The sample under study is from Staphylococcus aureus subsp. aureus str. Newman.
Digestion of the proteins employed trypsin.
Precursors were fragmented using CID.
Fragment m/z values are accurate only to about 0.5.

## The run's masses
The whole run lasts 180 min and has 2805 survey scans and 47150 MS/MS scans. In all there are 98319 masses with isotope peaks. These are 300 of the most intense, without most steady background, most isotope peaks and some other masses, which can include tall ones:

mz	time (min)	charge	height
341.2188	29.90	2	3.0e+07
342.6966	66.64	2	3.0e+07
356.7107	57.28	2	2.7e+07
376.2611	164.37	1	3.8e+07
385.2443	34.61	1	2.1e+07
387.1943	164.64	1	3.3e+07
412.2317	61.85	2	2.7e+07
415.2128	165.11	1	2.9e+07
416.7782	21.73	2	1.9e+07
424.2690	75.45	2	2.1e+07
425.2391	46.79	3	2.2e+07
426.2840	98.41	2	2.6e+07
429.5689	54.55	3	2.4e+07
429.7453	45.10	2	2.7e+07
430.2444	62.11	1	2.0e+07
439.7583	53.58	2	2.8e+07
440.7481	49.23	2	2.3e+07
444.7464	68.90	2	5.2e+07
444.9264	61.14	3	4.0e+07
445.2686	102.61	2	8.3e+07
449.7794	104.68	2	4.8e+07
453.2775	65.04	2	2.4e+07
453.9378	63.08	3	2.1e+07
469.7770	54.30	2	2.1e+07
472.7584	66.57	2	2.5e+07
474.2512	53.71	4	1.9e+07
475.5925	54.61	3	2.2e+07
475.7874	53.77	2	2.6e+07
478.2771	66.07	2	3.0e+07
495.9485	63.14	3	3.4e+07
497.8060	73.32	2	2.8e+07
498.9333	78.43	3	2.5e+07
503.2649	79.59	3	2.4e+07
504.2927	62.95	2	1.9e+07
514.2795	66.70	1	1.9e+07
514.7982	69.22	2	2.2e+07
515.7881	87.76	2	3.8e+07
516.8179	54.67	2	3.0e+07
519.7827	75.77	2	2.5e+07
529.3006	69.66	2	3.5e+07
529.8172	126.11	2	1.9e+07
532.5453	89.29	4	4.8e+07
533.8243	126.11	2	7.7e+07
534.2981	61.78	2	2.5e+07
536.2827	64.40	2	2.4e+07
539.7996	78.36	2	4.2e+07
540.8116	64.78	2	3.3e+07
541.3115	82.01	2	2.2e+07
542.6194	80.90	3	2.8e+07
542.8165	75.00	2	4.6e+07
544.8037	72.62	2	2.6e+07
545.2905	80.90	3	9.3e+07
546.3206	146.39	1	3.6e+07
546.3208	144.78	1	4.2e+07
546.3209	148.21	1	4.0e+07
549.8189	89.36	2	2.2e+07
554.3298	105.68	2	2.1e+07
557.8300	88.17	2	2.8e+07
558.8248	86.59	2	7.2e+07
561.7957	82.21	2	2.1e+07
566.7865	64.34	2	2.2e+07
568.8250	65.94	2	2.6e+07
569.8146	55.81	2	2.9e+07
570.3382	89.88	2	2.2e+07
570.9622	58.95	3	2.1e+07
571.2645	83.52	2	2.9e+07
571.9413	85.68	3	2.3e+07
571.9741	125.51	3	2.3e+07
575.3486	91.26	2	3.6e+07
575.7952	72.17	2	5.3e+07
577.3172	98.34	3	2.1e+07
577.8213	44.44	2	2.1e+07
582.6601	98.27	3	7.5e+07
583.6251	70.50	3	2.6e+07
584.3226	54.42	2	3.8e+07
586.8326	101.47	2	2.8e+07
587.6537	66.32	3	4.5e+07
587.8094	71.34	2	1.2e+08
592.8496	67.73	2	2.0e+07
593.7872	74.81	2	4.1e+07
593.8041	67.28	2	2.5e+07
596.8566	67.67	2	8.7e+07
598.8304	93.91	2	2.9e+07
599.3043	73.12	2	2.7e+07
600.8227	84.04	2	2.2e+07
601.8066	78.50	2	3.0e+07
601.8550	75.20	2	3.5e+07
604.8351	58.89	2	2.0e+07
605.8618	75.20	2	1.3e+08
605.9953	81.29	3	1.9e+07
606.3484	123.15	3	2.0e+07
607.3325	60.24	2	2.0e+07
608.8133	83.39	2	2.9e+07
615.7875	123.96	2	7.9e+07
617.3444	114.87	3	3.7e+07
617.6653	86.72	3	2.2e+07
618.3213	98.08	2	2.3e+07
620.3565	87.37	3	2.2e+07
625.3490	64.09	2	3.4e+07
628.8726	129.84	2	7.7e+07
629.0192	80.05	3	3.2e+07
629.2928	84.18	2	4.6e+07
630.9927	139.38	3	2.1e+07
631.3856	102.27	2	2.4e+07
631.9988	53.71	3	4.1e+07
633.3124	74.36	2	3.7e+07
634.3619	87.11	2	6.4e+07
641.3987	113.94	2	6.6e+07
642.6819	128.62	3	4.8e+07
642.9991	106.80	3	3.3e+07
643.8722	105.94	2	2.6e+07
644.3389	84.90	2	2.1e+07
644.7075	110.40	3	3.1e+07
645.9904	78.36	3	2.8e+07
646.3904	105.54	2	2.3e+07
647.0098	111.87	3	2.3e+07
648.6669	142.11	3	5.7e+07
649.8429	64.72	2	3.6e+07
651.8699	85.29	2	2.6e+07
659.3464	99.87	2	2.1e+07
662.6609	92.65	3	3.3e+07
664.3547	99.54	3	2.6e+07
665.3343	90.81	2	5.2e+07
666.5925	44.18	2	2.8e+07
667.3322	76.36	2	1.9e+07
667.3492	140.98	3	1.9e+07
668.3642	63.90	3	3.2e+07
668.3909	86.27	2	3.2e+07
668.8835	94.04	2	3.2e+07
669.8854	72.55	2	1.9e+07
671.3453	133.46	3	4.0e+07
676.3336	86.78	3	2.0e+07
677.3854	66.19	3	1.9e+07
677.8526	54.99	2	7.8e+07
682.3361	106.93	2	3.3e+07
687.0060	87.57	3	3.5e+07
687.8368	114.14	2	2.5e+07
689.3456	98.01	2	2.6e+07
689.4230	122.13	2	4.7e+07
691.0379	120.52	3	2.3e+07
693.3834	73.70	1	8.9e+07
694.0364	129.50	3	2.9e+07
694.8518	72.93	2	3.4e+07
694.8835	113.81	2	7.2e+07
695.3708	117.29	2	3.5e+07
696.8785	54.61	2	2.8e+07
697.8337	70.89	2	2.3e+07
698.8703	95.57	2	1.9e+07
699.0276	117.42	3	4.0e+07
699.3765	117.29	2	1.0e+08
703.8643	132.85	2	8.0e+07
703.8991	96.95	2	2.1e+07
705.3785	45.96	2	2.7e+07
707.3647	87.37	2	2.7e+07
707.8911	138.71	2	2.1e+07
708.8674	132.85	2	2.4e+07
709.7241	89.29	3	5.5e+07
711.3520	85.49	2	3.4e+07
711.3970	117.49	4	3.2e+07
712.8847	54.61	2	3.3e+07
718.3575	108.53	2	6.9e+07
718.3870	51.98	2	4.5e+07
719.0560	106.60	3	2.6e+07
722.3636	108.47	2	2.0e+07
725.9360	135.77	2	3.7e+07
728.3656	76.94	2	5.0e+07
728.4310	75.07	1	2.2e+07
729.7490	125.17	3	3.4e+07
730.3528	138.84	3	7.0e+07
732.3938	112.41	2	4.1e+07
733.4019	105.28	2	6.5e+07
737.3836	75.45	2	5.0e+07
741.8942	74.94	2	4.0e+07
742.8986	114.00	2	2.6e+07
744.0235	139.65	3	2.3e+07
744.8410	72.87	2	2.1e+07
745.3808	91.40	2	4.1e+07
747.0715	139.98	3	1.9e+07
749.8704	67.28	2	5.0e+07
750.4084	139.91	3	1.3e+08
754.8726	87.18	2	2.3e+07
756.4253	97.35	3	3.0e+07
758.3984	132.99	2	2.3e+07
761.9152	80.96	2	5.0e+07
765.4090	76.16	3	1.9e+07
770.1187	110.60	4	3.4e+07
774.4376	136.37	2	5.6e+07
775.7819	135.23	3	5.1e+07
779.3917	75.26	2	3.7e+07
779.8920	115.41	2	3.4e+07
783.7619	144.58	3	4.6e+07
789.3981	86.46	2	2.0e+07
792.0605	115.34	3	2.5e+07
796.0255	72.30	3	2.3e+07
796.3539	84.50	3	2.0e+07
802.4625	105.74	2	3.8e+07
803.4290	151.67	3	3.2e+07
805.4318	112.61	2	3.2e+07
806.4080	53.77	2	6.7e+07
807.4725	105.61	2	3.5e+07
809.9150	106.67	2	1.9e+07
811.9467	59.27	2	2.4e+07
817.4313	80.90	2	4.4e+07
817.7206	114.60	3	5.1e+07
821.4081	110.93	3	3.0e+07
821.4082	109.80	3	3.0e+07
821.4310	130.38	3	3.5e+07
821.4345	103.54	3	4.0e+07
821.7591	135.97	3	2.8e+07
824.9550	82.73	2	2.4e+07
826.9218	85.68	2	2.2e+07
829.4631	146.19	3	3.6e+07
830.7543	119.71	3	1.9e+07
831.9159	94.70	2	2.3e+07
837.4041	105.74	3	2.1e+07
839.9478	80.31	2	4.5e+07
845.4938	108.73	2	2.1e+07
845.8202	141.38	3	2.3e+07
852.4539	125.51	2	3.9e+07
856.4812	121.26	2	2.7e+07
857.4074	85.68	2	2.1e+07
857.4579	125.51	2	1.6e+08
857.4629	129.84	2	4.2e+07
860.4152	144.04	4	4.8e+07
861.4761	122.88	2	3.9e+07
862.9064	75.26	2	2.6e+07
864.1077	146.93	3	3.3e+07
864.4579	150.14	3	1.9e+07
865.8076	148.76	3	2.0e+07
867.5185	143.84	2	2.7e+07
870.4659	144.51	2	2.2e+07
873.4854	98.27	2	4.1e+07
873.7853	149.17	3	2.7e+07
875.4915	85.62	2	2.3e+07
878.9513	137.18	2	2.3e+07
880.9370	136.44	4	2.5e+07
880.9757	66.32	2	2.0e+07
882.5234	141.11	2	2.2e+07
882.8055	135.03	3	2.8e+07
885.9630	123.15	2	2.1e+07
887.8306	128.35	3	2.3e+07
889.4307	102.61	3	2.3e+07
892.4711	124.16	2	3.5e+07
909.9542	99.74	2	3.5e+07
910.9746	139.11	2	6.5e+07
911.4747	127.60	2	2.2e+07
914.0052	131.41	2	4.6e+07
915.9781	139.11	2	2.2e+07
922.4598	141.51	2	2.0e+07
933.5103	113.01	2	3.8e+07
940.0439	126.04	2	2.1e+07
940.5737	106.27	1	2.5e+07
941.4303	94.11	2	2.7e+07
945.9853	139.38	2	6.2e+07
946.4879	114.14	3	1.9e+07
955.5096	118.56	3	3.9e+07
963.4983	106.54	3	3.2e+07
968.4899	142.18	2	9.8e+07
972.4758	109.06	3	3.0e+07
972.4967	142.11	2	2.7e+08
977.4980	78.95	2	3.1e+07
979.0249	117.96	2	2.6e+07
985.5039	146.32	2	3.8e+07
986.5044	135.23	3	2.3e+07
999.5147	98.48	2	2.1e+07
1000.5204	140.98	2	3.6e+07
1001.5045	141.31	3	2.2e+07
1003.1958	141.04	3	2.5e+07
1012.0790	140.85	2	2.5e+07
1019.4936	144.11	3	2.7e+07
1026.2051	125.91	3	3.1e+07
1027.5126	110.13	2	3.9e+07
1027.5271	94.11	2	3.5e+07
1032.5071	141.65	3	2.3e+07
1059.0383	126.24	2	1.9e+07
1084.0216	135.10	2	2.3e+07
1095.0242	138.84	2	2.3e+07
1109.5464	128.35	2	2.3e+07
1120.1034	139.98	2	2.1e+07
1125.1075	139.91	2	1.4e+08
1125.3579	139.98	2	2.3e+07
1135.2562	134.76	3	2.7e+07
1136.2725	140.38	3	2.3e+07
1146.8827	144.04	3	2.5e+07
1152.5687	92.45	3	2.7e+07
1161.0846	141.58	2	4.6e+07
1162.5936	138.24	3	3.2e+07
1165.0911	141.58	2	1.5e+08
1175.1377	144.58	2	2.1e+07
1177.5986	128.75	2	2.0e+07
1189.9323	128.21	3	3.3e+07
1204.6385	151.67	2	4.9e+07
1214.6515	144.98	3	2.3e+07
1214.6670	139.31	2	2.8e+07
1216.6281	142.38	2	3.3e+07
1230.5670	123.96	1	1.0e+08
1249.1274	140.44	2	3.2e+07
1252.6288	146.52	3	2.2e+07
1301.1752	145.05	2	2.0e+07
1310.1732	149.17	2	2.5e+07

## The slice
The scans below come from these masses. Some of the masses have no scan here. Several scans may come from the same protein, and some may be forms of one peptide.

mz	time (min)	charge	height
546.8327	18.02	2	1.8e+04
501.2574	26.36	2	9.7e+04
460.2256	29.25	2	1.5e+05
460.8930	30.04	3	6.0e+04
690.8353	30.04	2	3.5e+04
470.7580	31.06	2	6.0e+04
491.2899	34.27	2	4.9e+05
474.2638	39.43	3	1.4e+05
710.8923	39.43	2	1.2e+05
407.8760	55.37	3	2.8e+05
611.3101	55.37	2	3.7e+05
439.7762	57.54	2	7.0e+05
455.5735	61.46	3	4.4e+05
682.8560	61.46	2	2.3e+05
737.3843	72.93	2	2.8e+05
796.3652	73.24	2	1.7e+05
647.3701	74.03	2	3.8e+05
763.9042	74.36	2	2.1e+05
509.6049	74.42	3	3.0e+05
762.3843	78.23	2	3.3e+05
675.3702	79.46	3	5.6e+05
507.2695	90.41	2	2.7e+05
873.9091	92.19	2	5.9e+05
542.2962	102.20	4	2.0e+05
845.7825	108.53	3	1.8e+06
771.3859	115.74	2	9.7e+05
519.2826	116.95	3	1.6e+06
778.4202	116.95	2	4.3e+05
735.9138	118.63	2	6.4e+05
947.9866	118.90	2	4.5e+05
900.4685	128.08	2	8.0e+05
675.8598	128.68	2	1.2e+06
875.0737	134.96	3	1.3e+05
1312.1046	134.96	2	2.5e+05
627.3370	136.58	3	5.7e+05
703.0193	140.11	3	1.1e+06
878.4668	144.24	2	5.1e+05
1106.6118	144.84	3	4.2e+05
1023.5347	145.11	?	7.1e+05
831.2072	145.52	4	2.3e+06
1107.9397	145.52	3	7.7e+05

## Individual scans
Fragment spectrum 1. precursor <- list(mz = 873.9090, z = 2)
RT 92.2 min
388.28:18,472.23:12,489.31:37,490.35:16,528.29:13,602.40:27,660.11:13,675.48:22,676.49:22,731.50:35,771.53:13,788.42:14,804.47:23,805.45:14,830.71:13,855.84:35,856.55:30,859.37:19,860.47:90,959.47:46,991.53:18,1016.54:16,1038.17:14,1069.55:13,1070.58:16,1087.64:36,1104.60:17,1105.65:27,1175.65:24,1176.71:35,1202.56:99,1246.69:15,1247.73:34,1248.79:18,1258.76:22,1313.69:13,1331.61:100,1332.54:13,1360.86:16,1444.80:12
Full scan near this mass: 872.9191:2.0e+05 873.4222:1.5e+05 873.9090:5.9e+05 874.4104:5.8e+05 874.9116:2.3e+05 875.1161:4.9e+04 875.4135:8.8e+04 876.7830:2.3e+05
Possible sequences:
- MGNIEDQVEEINGYK(+8) | confident
Matched peaks:
- a4, 388.28
- y4-NH3, 472.23
- y4, 489.31
- y4 isotope, 490.35
- b5-NH3, 528.29
- y5, 602.40
- b6, 660.11
- y6, 731.50
- b7, 788.42
- y7, 860.47
- y8, 959.47
- b9, 1016.54
- y9-H2O, 1069.55
- y9-NH3, 1070.58
- y9, 1087.64
- y10, 1202.56
- b11, 1258.76
- y11-H2O, 1313.69
- y11, 1331.61
- y11 isotope, 1332.54
- y12, 1444.80

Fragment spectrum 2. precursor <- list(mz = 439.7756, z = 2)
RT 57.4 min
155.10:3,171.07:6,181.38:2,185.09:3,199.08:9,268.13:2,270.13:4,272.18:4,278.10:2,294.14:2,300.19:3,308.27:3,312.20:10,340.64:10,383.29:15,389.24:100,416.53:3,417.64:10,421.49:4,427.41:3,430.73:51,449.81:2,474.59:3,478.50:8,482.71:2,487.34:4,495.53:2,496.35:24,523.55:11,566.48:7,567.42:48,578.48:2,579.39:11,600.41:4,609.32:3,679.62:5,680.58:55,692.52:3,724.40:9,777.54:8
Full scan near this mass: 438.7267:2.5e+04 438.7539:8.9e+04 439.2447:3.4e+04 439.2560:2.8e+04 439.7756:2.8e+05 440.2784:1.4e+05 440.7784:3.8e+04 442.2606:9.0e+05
Possible sequences:
- TPIAIIDK(+8) | confident
Matched peaks:
- y1, 155.10
- a2, 171.07
- b2, 199.08
- y2, 270.13
- b3-H2O, 294.14
- b3, 312.20
- y6 2+, 340.64
- y3 or b4, 383.29
- y7 2+, 389.24
- p-H2O 2+, 430.73
- y4 or b5, 496.35
- y5, 567.42
- b6, 609.32
- y6, 680.58
- b7, 724.40
- y7, 777.54

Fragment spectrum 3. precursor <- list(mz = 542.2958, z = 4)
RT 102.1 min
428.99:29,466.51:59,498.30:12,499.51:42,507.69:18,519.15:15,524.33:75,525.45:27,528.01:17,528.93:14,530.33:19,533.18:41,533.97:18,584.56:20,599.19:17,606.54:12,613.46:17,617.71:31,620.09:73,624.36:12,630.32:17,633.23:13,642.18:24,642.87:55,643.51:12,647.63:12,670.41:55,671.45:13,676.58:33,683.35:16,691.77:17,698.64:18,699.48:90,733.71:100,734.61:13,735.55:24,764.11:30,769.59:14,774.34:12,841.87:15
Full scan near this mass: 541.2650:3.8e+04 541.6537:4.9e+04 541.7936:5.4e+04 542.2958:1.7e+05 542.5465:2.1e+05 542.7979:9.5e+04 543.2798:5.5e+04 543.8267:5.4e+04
Possible sequences:
- R(+10)PR(+10)PNVAEVMNIVGEIEGR(+10) | doubtful
Matched peaks:
- b5-NH3, 624.36
- b11 2+, 642.87
- y6, 670.41
- y6 isotope, 671.45
- b12 2+, 699.48
- y7, 769.59
- b15 2+, 841.87

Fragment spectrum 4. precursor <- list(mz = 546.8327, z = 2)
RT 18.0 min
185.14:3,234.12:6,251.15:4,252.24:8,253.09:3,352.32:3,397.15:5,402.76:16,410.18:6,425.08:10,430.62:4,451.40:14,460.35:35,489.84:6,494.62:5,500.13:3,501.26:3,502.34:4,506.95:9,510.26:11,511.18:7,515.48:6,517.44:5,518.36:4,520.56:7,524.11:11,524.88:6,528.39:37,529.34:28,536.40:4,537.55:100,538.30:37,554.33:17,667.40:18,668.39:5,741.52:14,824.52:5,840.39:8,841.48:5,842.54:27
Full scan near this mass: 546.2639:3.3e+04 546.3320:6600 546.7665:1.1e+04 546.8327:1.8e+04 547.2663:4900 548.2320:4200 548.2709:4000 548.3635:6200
Possible sequences: no peptide assigned

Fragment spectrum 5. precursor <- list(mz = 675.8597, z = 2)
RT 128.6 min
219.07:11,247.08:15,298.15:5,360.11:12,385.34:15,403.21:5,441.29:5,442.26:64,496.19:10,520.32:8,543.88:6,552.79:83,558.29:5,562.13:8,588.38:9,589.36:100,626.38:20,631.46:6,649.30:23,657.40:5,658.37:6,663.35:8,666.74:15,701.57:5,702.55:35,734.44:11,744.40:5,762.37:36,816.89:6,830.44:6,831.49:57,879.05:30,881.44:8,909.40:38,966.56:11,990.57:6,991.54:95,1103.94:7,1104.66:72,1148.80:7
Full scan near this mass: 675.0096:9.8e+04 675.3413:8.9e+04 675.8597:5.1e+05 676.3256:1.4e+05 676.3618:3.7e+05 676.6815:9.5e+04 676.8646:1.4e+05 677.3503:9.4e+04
Possible sequences:
- VFLC(cam)EIFGSIR(+10) | confident
Matched peaks:
- a2, 219.07
- b2, 247.08
- y2, 298.15
- b3, 360.11
- y3, 385.34
- y4, 442.26
- y8 2+, 496.19
- b4, 520.32
- y9-H2O 2+, 543.88
- y9 2+, 552.79
- y5, 589.36
- y10 2+, 626.38
- b5-H2O, 631.46
- b5, 649.30
- p-H2O 2+, 666.74
- y6, 702.55
- a6, 734.44
- b6-H2O, 744.40
- b6, 762.37
- y7, 831.49
- a7, 881.44
- b7, 909.40
- b8, 966.56
- y8, 991.54
- y9, 1104.66
- b10-H2O, 1148.80

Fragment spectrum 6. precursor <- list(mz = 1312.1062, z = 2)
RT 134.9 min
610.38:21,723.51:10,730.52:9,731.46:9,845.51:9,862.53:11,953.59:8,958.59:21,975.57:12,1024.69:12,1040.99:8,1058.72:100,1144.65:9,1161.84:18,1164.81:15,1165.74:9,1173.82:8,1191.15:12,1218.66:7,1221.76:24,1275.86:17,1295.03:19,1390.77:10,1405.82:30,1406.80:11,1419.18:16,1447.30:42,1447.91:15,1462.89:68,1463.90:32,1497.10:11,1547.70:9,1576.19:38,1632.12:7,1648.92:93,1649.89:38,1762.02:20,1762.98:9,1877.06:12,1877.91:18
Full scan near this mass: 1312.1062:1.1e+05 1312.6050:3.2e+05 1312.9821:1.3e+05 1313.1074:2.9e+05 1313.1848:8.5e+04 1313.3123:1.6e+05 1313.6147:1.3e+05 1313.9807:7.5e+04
Possible sequences:
- IEGNFWDIGEGPSGPNTEIFYDR(+10) | confident
Matched peaks:
- y4, 610.38
- y5, 723.51
- b6-NH3, 730.52
- b7-NH3, 845.51
- b7, 862.53
- y7, 953.59
- b8-NH3, 958.59
- b8, 975.57
- b10-NH3, 1144.65
- b10, 1161.84
- y9, 1164.81
- y9 isotope, 1165.74
- y21 2+, 1191.15
- b11, 1218.66
- y10, 1221.76
- y12, 1405.82
- y12 isotope, 1406.80
- y13, 1462.89
- y13 isotope, 1463.90
- y15, 1648.92
- y15 isotope, 1649.89
- y16, 1762.02
- y16 isotope, 1762.98
- y17, 1877.06
- y17 isotope, 1877.91

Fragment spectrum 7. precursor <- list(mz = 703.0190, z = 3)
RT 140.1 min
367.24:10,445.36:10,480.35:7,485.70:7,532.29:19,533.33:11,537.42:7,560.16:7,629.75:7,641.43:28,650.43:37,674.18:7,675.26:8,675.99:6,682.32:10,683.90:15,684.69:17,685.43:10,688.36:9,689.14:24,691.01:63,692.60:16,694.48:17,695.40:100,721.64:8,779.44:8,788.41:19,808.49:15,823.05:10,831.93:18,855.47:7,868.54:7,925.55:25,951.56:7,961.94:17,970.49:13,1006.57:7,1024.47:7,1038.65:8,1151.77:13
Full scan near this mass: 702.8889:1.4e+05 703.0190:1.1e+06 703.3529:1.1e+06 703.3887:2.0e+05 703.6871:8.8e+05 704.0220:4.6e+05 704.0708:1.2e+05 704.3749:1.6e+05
Possible sequences:
- EHNLDTPYLDTIYSFLR(+10) | fairly confident
Matched peaks:
- y3, 445.36
- b8 2+, 485.70
- y4, 532.29
- b11-H2O 2+, 641.43
- b11 2+, 650.43
- a6, 682.32
- y5, 695.40
- b13 2+, 788.41
- y6, 808.49
- b14-H2O 2+, 823.05
- b14 2+, 831.93
- b16 2+, 961.94
- b8, 970.49
- y8-H2O, 1006.57
- y8, 1024.47

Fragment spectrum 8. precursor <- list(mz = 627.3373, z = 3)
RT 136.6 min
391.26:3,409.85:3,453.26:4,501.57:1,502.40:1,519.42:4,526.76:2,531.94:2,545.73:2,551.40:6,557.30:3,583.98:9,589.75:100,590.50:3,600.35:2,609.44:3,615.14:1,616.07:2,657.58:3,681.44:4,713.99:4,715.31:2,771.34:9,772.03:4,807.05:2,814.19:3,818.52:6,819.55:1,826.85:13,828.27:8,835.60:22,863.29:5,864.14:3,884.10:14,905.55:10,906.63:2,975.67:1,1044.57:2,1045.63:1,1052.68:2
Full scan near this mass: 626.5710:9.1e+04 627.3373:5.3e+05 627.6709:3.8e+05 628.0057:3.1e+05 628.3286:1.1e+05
Possible sequences:
- LPQDINFFSWLQHVK(+8) | confident
Matched peaks:
- y3, 391.26
- y6 2+, 409.85
- y7 2+, 453.26
- y4, 519.42
- y8 2+, 526.76
- y14-H2O 3+ or y14-NH3 3+, 583.98
- y14 3+, 589.75
- y9 2+, 600.35
- y10 2+, 657.58
- b6, 681.44
- y11 2+, 713.99
- y12 2+, 771.34
- b13 2+, 814.19
- y6, 818.52
- y6 isotope, 819.55
- y13-H2O 2+ or y13-NH3 2+, 826.85
- y13 2+, 835.60
- y14 2+, 884.10
- y7, 905.55
- y7 isotope, 906.63
- b9-H2O, 1044.57
- b9-H2O isotope, 1045.63
- y8, 1052.68

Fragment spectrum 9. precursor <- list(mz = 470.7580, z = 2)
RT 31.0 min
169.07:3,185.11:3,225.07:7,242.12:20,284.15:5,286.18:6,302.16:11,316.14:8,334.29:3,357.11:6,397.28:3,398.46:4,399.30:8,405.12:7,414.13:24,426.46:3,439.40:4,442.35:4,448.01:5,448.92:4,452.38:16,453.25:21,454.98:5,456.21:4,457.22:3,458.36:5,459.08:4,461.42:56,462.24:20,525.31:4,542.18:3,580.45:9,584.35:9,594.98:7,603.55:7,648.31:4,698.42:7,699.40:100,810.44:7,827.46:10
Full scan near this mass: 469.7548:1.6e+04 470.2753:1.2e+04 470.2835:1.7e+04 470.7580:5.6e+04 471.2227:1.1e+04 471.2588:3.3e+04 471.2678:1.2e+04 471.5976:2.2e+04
Possible sequences:
- IQDNALTR(+10) | confident
Matched peaks:
- y1, 185.11
- b2-NH3, 225.07
- b2, 242.12
- y2, 286.18
- b3, 357.11
- y3, 399.30
- y7 2+, 414.13
- y4-H2O, 452.38
- b4-H2O or y4-NH3, 453.25
- p-H2O 2+, 461.42
- b5-NH3, 525.31
- b5, 542.18
- y5, 584.35
- y6, 699.40
- y7-NH3, 810.44
- y7, 827.46

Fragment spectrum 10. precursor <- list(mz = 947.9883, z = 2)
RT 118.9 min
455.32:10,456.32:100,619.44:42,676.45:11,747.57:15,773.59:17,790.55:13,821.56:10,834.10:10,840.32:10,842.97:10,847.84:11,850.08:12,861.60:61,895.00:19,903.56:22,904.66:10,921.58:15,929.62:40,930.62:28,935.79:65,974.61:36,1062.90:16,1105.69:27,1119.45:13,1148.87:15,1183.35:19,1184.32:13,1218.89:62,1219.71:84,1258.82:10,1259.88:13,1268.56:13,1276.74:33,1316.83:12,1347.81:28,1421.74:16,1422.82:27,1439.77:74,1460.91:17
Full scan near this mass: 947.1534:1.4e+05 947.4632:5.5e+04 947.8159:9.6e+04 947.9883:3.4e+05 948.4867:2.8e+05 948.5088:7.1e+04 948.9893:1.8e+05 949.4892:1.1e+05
Possible sequences:
- LSYALQNMLNQYPGFK(+8) | confident
Matched peaks:
- y4, 456.32
- y5, 619.44
- b6, 676.45
- y6, 747.57
- b7-NH3, 773.59
- b7, 790.55
- y7, 861.60
- b8-H2O, 903.56
- b8-H2O isotope, 904.66
- b8, 921.58
- y8, 974.61
- y9, 1105.69
- y10, 1219.71
- b11-H2O, 1258.82
- b11, 1276.74
- y11, 1347.81
- b12-H2O, 1421.74
- b12-NH3, 1422.82
- b12, 1439.77
- y12, 1460.91

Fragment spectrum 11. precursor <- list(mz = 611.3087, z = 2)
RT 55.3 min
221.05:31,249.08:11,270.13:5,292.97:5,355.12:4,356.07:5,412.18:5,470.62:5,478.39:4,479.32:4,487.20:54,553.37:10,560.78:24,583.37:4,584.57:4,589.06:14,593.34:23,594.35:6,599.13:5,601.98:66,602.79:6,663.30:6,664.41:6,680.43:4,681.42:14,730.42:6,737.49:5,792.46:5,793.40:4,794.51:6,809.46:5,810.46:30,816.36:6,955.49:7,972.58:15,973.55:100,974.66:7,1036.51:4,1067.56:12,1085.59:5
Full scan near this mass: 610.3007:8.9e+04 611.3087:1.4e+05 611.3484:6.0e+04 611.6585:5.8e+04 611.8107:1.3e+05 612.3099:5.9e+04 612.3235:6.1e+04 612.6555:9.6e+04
Possible sequences:
- TFYEQFK(+8)DK(+8) | confident
Matched peaks:
- a2, 221.05
- b2, 249.08
- y2, 270.13
- b3, 412.18
- y7 2+, 487.20
- y4, 553.37
- y8 2+, 560.78
- p-H2O 2+, 601.98
- y5, 681.42
- y6-H2O, 792.46
- y6, 810.46
- b6, 816.36
- y7-H2O, 955.49
- y7, 973.55
- y7 isotope, 974.66
- b8, 1067.56

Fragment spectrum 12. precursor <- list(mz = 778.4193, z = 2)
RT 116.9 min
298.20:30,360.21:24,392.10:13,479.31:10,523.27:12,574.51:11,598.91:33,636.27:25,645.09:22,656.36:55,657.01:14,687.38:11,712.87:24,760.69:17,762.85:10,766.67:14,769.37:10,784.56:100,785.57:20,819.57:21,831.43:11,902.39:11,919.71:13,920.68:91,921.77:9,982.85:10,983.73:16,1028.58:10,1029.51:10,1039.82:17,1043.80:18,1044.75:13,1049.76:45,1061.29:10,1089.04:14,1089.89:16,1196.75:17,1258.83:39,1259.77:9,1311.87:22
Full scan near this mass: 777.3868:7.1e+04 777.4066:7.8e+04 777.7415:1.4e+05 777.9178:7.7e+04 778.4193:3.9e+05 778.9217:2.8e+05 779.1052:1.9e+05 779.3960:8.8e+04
Possible sequences:
- MLDFEK(+8)PLFEIR(+10) | confident
Matched peaks:
- y2, 298.20
- b3, 360.21
- a4, 479.31
- y4, 574.51
- y9 2+, 598.91
- b5, 636.27
- y10 2+, 656.36
- y5, 687.38
- p-H2O 2+, 769.37
- y6, 784.56
- y6 isotope, 785.57
- y7, 920.68
- y7 isotope, 921.77
- b8, 982.85
- y8, 1049.76
- y9, 1196.75
- b10, 1258.83
- b10 isotope, 1259.77
- y10, 1311.87

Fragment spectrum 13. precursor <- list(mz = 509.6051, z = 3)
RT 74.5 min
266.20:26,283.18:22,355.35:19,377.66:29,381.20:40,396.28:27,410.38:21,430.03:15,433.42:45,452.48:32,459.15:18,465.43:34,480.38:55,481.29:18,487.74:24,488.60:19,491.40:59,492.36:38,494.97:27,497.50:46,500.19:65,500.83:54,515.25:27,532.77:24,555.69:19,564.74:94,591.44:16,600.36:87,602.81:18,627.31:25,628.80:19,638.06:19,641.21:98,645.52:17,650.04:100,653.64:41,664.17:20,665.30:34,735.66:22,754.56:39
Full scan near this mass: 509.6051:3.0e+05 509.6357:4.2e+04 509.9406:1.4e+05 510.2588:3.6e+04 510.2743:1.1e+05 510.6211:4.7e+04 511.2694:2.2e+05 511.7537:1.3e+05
Possible sequences:
- EVVAVFQPHTFSR(+10) | confident
Matched peaks:
- y6 2+, 377.66
- y8 2+, 515.25
- y9 2+, 564.74
- y10 2+, 600.36
- b6-H2O, 627.31
- b11 2+, 628.80
- b6, 645.52
- y11 2+, 650.04
- y6, 754.56

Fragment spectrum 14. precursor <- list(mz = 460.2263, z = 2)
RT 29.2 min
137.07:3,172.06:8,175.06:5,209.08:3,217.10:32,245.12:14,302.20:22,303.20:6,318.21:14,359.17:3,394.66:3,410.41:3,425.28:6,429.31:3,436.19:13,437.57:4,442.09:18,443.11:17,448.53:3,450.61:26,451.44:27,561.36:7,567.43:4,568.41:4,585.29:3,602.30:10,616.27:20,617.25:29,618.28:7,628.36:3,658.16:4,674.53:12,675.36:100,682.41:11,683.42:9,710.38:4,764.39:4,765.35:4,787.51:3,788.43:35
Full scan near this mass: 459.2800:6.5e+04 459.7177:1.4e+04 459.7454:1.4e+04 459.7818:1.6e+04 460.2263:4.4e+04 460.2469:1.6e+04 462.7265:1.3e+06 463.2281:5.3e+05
Possible sequences:
- MLNNEYK(+8) | confident
Matched peaks:
- y1-H2O, 137.07
- a2, 217.10
- b2, 245.12
- y2, 318.21
- b3, 359.17
- y3-H2O, 429.31
- p-H2O 2+, 451.44
- y4, 561.36
- b5-NH3, 585.29
- b5, 602.30
- y5, 675.36
- b6, 765.35
- y6, 788.43

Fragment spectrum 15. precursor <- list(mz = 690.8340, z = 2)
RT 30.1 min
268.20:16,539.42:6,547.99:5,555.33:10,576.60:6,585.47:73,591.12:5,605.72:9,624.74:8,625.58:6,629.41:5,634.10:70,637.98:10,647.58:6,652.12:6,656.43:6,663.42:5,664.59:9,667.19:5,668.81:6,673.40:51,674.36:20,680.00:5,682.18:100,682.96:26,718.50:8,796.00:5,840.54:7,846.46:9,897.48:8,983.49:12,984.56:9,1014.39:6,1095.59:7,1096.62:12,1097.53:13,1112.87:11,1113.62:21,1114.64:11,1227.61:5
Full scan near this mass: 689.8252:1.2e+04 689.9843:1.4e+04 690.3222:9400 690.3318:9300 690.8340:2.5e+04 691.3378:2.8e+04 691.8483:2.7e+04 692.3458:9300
Possible sequences:
- NPGEHQYATDIK(+8) | confident
Matched peaks:
- y2, 268.20
- y9-H2O 2+, 547.99
- y5, 555.33
- y10 2+, 585.47
- y11 2+, 634.10
- b6, 663.42
- p-H2O 2+, 682.18
- y6, 718.50
- y7, 846.46
- b8, 897.48
- y8, 983.49
- y8 isotope, 984.56
- b10-NH3, 1096.62
- y9, 1112.87
- b10, 1113.62
- b10 isotope, 1114.64

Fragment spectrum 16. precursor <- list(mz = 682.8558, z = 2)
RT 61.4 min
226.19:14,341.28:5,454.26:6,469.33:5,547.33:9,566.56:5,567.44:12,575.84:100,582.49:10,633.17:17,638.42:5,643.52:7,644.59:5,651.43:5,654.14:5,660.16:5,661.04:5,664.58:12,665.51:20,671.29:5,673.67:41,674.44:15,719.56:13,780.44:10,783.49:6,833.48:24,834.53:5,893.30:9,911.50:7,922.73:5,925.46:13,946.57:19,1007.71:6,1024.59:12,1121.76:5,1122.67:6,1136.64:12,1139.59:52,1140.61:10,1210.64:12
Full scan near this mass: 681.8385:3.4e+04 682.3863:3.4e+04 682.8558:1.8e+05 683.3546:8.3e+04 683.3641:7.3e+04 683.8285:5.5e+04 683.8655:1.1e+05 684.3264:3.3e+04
Possible sequences:
- VDGFLNHQIDAK(+8) | confident
Matched peaks:
- y2, 226.19
- y3, 341.28
- y4, 454.26
- y9 2+, 547.33
- y10 2+, 575.84
- y5, 582.49
- p-H2O 2+, 673.67
- y6, 719.56
- b7, 783.49
- y7, 833.48
- y7 isotope, 834.53
- b8, 911.50
- y8, 946.57
- b9, 1024.59
- b10-NH3, 1122.67
- b10, 1139.59
- b10 isotope, 1140.61
- b11, 1210.64

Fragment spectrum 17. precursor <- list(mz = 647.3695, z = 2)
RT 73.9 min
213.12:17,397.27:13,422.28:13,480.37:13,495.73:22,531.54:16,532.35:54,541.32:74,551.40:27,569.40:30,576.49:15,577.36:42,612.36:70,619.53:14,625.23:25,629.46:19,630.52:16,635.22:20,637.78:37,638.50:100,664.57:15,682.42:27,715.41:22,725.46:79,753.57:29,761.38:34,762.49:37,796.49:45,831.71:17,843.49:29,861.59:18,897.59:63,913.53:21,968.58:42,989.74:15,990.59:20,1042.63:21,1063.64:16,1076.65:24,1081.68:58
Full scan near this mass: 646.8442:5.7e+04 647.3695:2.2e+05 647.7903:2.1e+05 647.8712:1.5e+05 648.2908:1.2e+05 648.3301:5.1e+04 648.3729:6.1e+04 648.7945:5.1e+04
Possible sequences:
- IVIATALAC(cam)EPK(+8) | confident
Matched peaks:
- b2, 213.12
- b4, 397.27
- b5-H2O, 480.37
- y4, 541.32
- b6-H2O, 551.40
- b6, 569.40
- y5, 612.36
- p-H2O 2+, 638.50
- b7-H2O, 664.57
- b7, 682.42
- y6, 725.46
- b8, 753.57
- y7, 796.49
- y8, 897.59
- b9, 913.53
- y9, 968.58
- b10, 1042.63
- y10-H2O, 1063.64
- y10, 1081.68

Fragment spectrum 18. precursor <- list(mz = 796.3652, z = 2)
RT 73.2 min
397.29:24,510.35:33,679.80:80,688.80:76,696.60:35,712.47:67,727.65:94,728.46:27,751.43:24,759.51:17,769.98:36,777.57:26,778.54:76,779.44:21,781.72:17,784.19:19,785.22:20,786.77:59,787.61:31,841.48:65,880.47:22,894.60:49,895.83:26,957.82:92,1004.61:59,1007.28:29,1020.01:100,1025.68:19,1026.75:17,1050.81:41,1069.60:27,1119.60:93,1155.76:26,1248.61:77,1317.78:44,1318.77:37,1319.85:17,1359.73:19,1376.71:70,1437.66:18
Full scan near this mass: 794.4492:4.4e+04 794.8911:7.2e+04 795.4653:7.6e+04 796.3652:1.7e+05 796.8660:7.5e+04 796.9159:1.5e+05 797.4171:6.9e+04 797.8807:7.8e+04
Possible sequences:
- SQQEDYESDILEK(+8) | confident
Matched peaks:
- y3, 397.29
- y4, 510.35
- y11 2+, 688.80
- y6, 712.47
- b6, 751.43
- y7, 841.48
- b7, 880.47
- y8, 1004.61
- y9, 1119.60
- y10, 1248.61
- y11-NH3, 1359.73
- y11, 1376.71
- b12, 1437.66

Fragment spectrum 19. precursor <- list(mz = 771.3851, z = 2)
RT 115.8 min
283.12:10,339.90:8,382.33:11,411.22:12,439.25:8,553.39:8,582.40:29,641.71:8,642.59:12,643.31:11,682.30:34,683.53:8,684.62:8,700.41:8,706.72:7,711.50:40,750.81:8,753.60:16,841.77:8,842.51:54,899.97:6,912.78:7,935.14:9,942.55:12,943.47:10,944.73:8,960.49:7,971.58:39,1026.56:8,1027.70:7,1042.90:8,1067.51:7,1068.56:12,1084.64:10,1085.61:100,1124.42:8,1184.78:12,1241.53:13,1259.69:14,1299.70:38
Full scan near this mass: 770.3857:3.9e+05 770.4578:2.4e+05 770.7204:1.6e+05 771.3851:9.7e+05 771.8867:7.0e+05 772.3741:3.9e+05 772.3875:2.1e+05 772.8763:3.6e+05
Possible sequences:
- EIDVNEMESLVGAK(+8) | confident
Matched peaks:
- y3, 283.12
- y4, 382.33
- b4-H2O, 439.25
- b5-H2O, 553.39
- y6, 582.40
- b6-H2O, 682.30
- b6, 700.41
- y7, 711.50
- y8, 842.51
- b8-H2O, 942.55
- b8, 960.49
- y9, 971.58
- y10-H2O, 1067.51
- y10-NH3, 1068.56
- y10, 1085.61
- y11, 1184.78
- b11, 1259.69
- y12, 1299.70

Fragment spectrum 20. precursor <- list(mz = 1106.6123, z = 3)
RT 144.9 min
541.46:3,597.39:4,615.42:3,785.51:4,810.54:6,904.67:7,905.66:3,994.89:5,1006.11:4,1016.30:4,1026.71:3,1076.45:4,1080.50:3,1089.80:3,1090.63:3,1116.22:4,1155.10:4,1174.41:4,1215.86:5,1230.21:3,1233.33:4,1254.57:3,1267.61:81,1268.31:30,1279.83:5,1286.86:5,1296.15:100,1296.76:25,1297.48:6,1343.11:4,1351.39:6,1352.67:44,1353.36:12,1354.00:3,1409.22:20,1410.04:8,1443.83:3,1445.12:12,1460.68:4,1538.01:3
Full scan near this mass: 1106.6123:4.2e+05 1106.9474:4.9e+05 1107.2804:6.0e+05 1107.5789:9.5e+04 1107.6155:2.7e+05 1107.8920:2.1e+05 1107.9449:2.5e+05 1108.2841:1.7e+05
Possible sequences:
- MLSVAIIGPGAVGTTIAYELQQSLPHTTLIGR(+10) | fairly confident
Matched peaks:
- b6-H2O, 597.39
- b6, 615.42
- b8, 785.51
- y8, 904.67
- y8 isotope, 905.66
- y19 2+, 1076.45
- b14 or y24 2+, 1267.61
- y25 2+, 1296.15
- y26 2+, 1352.67
- y27 2+, 1409.22

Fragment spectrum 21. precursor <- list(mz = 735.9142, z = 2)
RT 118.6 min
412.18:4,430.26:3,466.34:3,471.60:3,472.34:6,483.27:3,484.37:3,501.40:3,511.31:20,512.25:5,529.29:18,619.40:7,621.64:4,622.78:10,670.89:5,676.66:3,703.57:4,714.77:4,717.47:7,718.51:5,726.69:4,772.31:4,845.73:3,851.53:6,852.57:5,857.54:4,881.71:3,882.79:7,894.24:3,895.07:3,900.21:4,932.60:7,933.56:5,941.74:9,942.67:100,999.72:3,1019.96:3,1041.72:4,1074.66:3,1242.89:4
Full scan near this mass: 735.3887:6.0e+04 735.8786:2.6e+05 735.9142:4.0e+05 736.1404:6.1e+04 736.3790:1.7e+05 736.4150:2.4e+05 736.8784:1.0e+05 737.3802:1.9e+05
Possible sequences:
- EVSNVPILFLSSR(+10) | confident
Matched peaks:
- b4-H2O, 412.18
- b4, 430.26
- y4, 472.34
- a5, 501.40
- b5-H2O, 511.31
- b5, 529.29
- y5, 619.40
- y7, 845.73
- b8, 852.57
- y8, 942.67
- b9, 999.72
- y9, 1041.72
- y11, 1242.89

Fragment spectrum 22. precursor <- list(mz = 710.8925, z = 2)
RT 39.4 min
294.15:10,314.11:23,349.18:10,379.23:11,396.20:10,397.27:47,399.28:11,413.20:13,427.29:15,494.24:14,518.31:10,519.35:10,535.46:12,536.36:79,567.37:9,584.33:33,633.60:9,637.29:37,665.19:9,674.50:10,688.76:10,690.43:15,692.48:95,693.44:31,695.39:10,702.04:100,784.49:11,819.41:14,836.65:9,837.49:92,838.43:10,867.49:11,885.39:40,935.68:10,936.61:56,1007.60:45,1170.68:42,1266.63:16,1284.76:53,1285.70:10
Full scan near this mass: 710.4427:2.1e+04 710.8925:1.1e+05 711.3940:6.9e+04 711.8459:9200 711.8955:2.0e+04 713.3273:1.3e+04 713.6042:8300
Possible sequences:
- K(+8)NYAVEATPGNLK(+8) | confident
Matched peaks:
- b3-H2O, 396.20
- b3-NH3, 397.27
- y5-H2O, 518.31
- y5-NH3, 519.35
- y5, 536.36
- b5-NH3, 567.37
- b5, 584.33
- y6, 637.29
- y7-H2O, 690.43
- b6-H2O, 695.39
- p-H2O 2+, 702.04
- b7, 784.49
- y8-H2O, 819.41
- y8, 837.49
- y8 isotope, 838.43
- b8-H2O, 867.49
- b8, 885.39
- y9, 936.61
- y10, 1007.60
- y11, 1170.68
- b12, 1266.63
- y12, 1284.76
- y12 isotope, 1285.70

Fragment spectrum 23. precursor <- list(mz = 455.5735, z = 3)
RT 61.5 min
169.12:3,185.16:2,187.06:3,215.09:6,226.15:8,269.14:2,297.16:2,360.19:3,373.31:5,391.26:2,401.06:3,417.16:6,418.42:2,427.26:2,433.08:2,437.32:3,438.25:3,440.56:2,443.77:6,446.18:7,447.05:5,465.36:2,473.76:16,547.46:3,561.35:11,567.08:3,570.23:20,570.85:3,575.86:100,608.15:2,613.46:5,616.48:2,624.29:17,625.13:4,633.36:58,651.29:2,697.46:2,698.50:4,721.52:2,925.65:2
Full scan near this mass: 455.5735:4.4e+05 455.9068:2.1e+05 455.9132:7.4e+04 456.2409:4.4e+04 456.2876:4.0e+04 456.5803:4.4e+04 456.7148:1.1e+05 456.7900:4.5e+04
Same neutral mass as scan 16, at another charge and at about the same time. Recurring here: scan 16's y2, y9 2+ and y10 2+.
Possible sequences:
- VDGFLNHQIDAK(+8) | confident
Matched peaks:
- a2, 187.06
- b2, 215.09
- y2, 226.15
- y6 2+, 360.19
- y4-NH3, 437.32
- y8 2+, 473.76
- y9 2+, 547.46
- b10-H2O 2+, 561.35
- b10 2+, 570.23
- y10 2+, 575.86
- y11-H2O 2+, 624.29
- y11 2+, 633.36

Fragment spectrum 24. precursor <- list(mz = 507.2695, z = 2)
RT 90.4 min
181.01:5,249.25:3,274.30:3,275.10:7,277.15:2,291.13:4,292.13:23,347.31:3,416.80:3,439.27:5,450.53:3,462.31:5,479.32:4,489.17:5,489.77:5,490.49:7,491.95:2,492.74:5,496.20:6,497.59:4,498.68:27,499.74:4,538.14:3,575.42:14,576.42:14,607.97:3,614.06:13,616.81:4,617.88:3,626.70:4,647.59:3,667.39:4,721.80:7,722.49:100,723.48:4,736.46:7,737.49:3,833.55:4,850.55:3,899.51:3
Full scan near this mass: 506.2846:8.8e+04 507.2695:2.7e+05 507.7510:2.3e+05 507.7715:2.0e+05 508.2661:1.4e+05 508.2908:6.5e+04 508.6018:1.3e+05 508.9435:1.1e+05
Possible sequences:
- YQFLDLSK | confident
Matched peaks:
- b2-H2O, 274.30
- b2-NH3, 275.10
- b2, 292.13
- y3, 347.31
- b3, 439.27
- y4, 462.31
- y5, 575.42
- b5, 667.39
- y6, 722.49
- y6 isotope, 723.48
- y7-NH3, 833.55

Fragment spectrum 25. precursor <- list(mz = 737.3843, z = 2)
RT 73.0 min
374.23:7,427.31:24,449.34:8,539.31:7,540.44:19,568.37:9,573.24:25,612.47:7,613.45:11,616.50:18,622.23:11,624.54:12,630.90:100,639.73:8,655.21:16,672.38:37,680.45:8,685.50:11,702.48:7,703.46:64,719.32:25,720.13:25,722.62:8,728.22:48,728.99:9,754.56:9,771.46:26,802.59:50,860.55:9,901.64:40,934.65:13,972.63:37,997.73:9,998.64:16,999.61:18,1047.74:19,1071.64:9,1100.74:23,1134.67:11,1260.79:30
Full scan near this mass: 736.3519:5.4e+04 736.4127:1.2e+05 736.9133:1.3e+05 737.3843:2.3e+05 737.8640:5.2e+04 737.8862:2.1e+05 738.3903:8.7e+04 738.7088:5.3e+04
Possible sequences:
- NVC(cam)QAVVYISGQK(+8) | confident
Matched peaks:
- b3, 374.23
- y4, 427.31
- y5, 540.44
- b5, 573.24
- y11 2+, 630.90
- b6, 672.38
- y12 2+, 680.45
- y6-H2O, 685.50
- y6, 703.46
- p-H2O 2+, 728.22
- b7-NH3, 754.56
- b7, 771.46
- y7, 802.59
- y8, 901.64
- b8, 934.65
- y9, 972.63
- b9, 1047.74
- y10, 1100.74
- b10, 1134.67
- y11, 1260.79

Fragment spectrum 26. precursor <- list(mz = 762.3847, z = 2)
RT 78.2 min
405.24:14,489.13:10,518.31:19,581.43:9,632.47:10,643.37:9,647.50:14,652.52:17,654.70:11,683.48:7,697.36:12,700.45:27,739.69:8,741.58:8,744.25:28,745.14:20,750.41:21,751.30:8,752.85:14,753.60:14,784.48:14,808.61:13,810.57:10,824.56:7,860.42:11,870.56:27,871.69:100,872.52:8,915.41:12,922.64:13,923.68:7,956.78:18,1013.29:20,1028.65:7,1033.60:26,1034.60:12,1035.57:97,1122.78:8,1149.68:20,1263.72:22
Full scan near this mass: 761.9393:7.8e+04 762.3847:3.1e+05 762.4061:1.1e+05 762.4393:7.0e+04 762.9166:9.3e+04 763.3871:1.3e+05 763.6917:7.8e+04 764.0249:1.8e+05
Possible sequences:
- LFNNPQYEIYSK(+8) | confident
Matched peaks:
- y3, 405.24
- y4 or y8 2+, 518.31
- y10 2+, 632.47
- y5, 647.50
- b6-NH3, 697.36
- p-H2O 2+, 753.60
- y6, 810.57
- b7-NH3, 860.42
- y8, 1035.57
- y9, 1149.68
- y10, 1263.72

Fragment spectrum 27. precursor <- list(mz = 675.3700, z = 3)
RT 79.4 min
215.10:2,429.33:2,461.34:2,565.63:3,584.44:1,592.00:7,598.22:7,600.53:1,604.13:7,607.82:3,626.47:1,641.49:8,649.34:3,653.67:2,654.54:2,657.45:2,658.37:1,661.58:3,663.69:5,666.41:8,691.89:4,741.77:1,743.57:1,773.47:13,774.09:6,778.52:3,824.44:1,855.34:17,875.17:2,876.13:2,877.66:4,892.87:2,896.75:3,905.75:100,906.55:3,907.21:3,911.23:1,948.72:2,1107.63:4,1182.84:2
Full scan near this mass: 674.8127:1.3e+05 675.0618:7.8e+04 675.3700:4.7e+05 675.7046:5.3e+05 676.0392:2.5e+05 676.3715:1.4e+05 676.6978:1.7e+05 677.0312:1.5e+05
Possible sequences:
- TITYYTVPHAPAQDIVVK(+8) | confident
Matched peaks:
- y11 2+, 592.00
- y16 3+, 604.13
- y12 2+, 641.49
- b12-H2O 2+, 649.34
- y13 2+, 691.89
- y14 2+, 773.47
- y15 2+, 855.34
- y8, 877.66
- y16 2+, 905.75

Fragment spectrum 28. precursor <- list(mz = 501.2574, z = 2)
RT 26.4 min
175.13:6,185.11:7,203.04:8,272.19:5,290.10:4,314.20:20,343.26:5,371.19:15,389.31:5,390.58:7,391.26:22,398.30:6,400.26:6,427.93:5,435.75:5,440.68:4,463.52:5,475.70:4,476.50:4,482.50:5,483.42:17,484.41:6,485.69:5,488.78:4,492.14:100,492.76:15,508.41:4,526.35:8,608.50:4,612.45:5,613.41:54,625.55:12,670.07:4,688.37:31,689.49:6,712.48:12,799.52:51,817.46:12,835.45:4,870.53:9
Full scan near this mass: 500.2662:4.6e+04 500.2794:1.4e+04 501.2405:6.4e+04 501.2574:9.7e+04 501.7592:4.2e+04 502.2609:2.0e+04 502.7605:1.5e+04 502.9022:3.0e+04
Possible sequences:
- MASVSQNVR(+10) | confident
Matched peaks:
- a2, 175.13
- b2, 203.04
- b3-H2O, 272.19
- b3, 290.10
- b4-H2O, 371.19
- b4, 389.31
- y7-H2O 2+, 391.26
- y3, 398.30
- y7 2+, 400.26
- y8 2+, 435.75
- p-H2O 2+, 492.14
- y4-H2O, 508.41
- y4, 526.35
- y5, 613.41
- y6, 712.48
- y7, 799.52
- b8, 817.46
- y8, 870.53

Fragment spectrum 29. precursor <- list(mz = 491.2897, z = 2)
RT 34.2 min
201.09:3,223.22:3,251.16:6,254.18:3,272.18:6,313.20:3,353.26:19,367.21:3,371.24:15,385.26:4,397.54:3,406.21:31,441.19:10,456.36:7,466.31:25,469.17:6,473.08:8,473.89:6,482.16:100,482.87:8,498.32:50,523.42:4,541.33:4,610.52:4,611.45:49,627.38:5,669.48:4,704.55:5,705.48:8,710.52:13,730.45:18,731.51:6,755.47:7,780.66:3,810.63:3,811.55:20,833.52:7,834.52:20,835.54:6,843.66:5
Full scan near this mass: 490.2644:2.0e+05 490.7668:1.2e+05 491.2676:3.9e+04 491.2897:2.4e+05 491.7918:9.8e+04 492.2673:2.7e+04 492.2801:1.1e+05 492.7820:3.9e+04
Possible sequences:
- AVTVIGQQR(+10) | confident
Matched peaks:
- b3-H2O, 254.18
- b3, 272.18
- y2, 313.20
- b4-H2O, 353.26
- b4, 371.24
- y7 2+, 406.21
- y3, 441.19
- b5-H2O, 466.31
- p-H2O 2+, 482.16
- y4, 498.32
- b6-H2O, 523.42
- b6, 541.33
- y5, 611.45
- b7, 669.48
- y6, 710.52
- y7, 811.55

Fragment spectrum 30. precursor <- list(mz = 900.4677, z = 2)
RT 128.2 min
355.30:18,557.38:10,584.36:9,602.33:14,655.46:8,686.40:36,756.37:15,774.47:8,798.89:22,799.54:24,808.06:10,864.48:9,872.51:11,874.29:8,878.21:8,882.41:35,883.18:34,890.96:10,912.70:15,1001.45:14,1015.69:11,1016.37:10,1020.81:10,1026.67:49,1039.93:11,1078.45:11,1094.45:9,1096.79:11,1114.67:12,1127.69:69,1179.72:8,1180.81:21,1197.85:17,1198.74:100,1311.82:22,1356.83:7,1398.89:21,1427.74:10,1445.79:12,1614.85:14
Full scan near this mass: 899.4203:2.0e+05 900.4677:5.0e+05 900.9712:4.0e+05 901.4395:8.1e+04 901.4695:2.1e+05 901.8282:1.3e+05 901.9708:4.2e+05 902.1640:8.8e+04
Possible sequences:
- GQSESIATNLIEMASLK(+8) | confident
Matched peaks:
- y3, 355.30
- y5, 557.38
- b6-H2O, 584.36
- b6, 602.33
- b7-H2O, 655.46
- y6, 686.40
- b8-H2O, 756.37
- b8, 774.47
- y7, 799.54
- y15 2+, 808.06
- y8, 912.70
- b10, 1001.45
- y9, 1026.67
- b11, 1114.67
- y10, 1127.69
- y11-H2O, 1180.81
- y11, 1198.74
- y12, 1311.82
- b13-H2O, 1356.83
- y13, 1398.89
- b14-H2O, 1427.74
- b14, 1445.79
- y15, 1614.85

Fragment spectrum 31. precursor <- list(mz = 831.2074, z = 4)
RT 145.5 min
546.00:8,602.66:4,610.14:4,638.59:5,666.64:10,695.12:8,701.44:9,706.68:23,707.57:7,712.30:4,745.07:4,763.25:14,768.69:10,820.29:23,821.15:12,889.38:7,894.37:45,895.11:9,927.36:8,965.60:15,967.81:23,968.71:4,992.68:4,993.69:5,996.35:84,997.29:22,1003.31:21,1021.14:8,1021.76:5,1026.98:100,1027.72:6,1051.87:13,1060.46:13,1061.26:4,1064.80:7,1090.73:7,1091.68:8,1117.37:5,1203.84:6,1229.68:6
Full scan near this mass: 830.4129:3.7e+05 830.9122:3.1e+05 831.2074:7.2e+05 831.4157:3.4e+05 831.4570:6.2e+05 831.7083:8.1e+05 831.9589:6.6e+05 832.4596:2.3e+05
Possible sequences:
- MIALDLHAPQIQGFFDIPIDHLMGVPILAK(+8) | fairly confident
Matched peaks:
- b10 2+, 546.00
- b12 2+, 666.64
- b13 2+, 695.12
- y13 2+, 706.68
- y14 2+, 763.25
- b14 2+, 768.69
- y24 3+, 889.38
- y16 2+, 894.37
- y26 3+, 965.60
- y17 2+, 967.81
- y18 2+, 996.35
- y27 3+, 1003.31
- y28 3+, 1026.98
- y19 2+, 1060.46
- b10, 1090.73
- b11, 1203.84

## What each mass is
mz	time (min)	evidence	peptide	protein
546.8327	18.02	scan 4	unlabelled	-
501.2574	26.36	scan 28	MASVSQNVR(+10)	alaS
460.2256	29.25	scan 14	MLNNEYK(+8)	prs
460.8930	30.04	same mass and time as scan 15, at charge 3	NPGEHQYATDIK(+8)	Mannosyl-glycoprotein endo-beta-N-acetylglucosamidase (A0A0H3KH72)
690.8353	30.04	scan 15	NPGEHQYATDIK(+8)	Mannosyl-glycoprotein endo-beta-N-acetylglucosamidase (A0A0H3KH72)
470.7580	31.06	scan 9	IQDNALTR(+10)	panE
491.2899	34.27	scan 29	AVTVIGQQR(+10)	accA
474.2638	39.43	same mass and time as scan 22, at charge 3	K(+8)NYAVEATPGNLK(+8)	rplI
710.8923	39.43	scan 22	K(+8)NYAVEATPGNLK(+8)	rplI
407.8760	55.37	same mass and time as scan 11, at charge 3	TFYEQFK(+8)DK(+8)	xpt
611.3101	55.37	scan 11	TFYEQFK(+8)DK(+8)	xpt
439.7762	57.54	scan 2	TPIAIIDK(+8)	prs
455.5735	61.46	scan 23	VDGFLNHQIDAK(+8)	xpt
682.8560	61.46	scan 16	VDGFLNHQIDAK(+8)	xpt
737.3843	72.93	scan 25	NVC(cam)QAVVYISGQK(+8)	panE
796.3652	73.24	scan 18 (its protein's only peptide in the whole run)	SQQEDYESDILEK(+8)	Glycine betaine transporter 1 (A0A0H3K8I4) (rests on one peptide)
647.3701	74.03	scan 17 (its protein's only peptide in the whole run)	IVIATALAC(cam)EPK(+8)	oppD (rests on one peptide)
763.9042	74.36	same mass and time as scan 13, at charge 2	EVVAVFQPHTFSR(+10)	murC
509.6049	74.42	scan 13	EVVAVFQPHTFSR(+10)	murC
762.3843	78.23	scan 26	LFNNPQYEIYSK(+8)	Choloylglycine hydrolase:Peptidase C45, acyl-coenzyme A:6-aminopenicillanic acid acyl-transferase (A0A0H3K9G0)
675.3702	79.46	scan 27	TITYYTVPHAPAQDIVVK(+8)	panE
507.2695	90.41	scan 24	YQFLDLSK	Mannosyl-glycoprotein endo-beta-N-acetylglucosamidase (A0A0H3KH72)
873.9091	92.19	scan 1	MGNIEDQVEEINGYK(+8)	alaS
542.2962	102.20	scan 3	R(+10)PR(+10)PNVAEVMNIVGEIEGR(+10) (only a guess)	prs, if the peptide is right
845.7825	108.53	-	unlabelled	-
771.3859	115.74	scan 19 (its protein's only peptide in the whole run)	EIDVNEMESLVGAK(+8)	Uncharacterized protein (A0A0H3K6D7) (rests on one peptide)
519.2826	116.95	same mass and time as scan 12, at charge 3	MLDFEK(+8)PLFEIR(+10)	accA
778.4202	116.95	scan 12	MLDFEK(+8)PLFEIR(+10)	accA
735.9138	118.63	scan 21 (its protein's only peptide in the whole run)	EVSNVPILFLSSR(+10)	graR (rests on one peptide)
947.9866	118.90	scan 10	LSYALQNMLNQYPGFK(+8)	Aerobactin biosynthesis IucA/IucC family protein (A0A0H3K9W0)
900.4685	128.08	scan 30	GQSESIATNLIEMASLK(+8)	accA
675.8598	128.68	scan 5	VFLC(cam)EIFGSIR(+10)	murC
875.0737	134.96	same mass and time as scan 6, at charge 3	IEGNFWDIGEGPSGPNTEIFYDR(+10)	alaS
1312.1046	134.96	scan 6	IEGNFWDIGEGPSGPNTEIFYDR(+10)	alaS
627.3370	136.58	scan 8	LPQDINFFSWLQHVK(+8)	Aerobactin biosynthesis IucA/IucC family protein (A0A0H3K9W0)
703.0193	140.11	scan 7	EHNLDTPYLDTIYSFLR(+10)	panE
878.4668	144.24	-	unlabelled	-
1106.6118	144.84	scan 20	MLSVAIIGPGAVGTTIAYELQQSLPHTTLIGR(+10)	panE
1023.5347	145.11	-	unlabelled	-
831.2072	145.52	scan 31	MIALDLHAPQIQGFFDIPIDHLMGVPILAK(+8)	prs
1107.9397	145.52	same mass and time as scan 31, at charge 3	MIALDLHAPQIQGFFDIPIDHLMGVPILAK(+8)	prs

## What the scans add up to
- Scans 1, 6 and 28: 3 peptides of Alanine--tRNA ligase (alaS, A6QHF9). These scans cover residues 154-176, 234-242 and 760-774 of its 876 residues.
- Scans 2, 14 and 31: 3 peptides of Ribose-phosphate pyrophosphokinase (prs, P65236). These scans cover residues 1-7, 131-160 and 195-202 of its 321 residues. Scan 3 may belong here too.
- Scans 5 and 13: 2 peptides of UDP-N-acetylmuramate--L-alanine ligase (murC, A6QHS3). These scans cover residues 335-347 and 365-375 of its 437 residues.
- Scans 7, 9, 20, 25 and 27: 5 peptides of 2-dehydropantoate 2-reductase (panE, A0A0H3KJ19). These scans cover residues 1-32, 36-53, 108-120, 135-142 and 264-280 of its 286 residues.
- Scans 8 and 10: 2 peptides of Aerobactin biosynthesis IucA/IucC family protein (NWMN_2080, A0A0H3K9W0). These scans cover residues 135-149 and 326-341 of its 585 residues.
- Scans 11, 16 and 23: 2 peptides of Xanthine phosphoribosyltransferase (xpt, A6QE68). These scans cover residues 22-33 and 41-49 of its 192 residues.
- Scans 12, 29 and 30: 3 peptides of Acetyl-coenzyme A carboxylase carboxyl transferase subunit alpha (accA, A6QHN4). These scans cover residues 1-12, 105-113 and 169-185 of its 314 residues.
- Scans 15 and 24: 2 peptides of Mannosyl-glycoprotein endo-beta-N-acetylglucosamidase (NWMN_1667, A0A0H3KH72). These scans cover residues 101-108 and 236-247 of its 284 residues.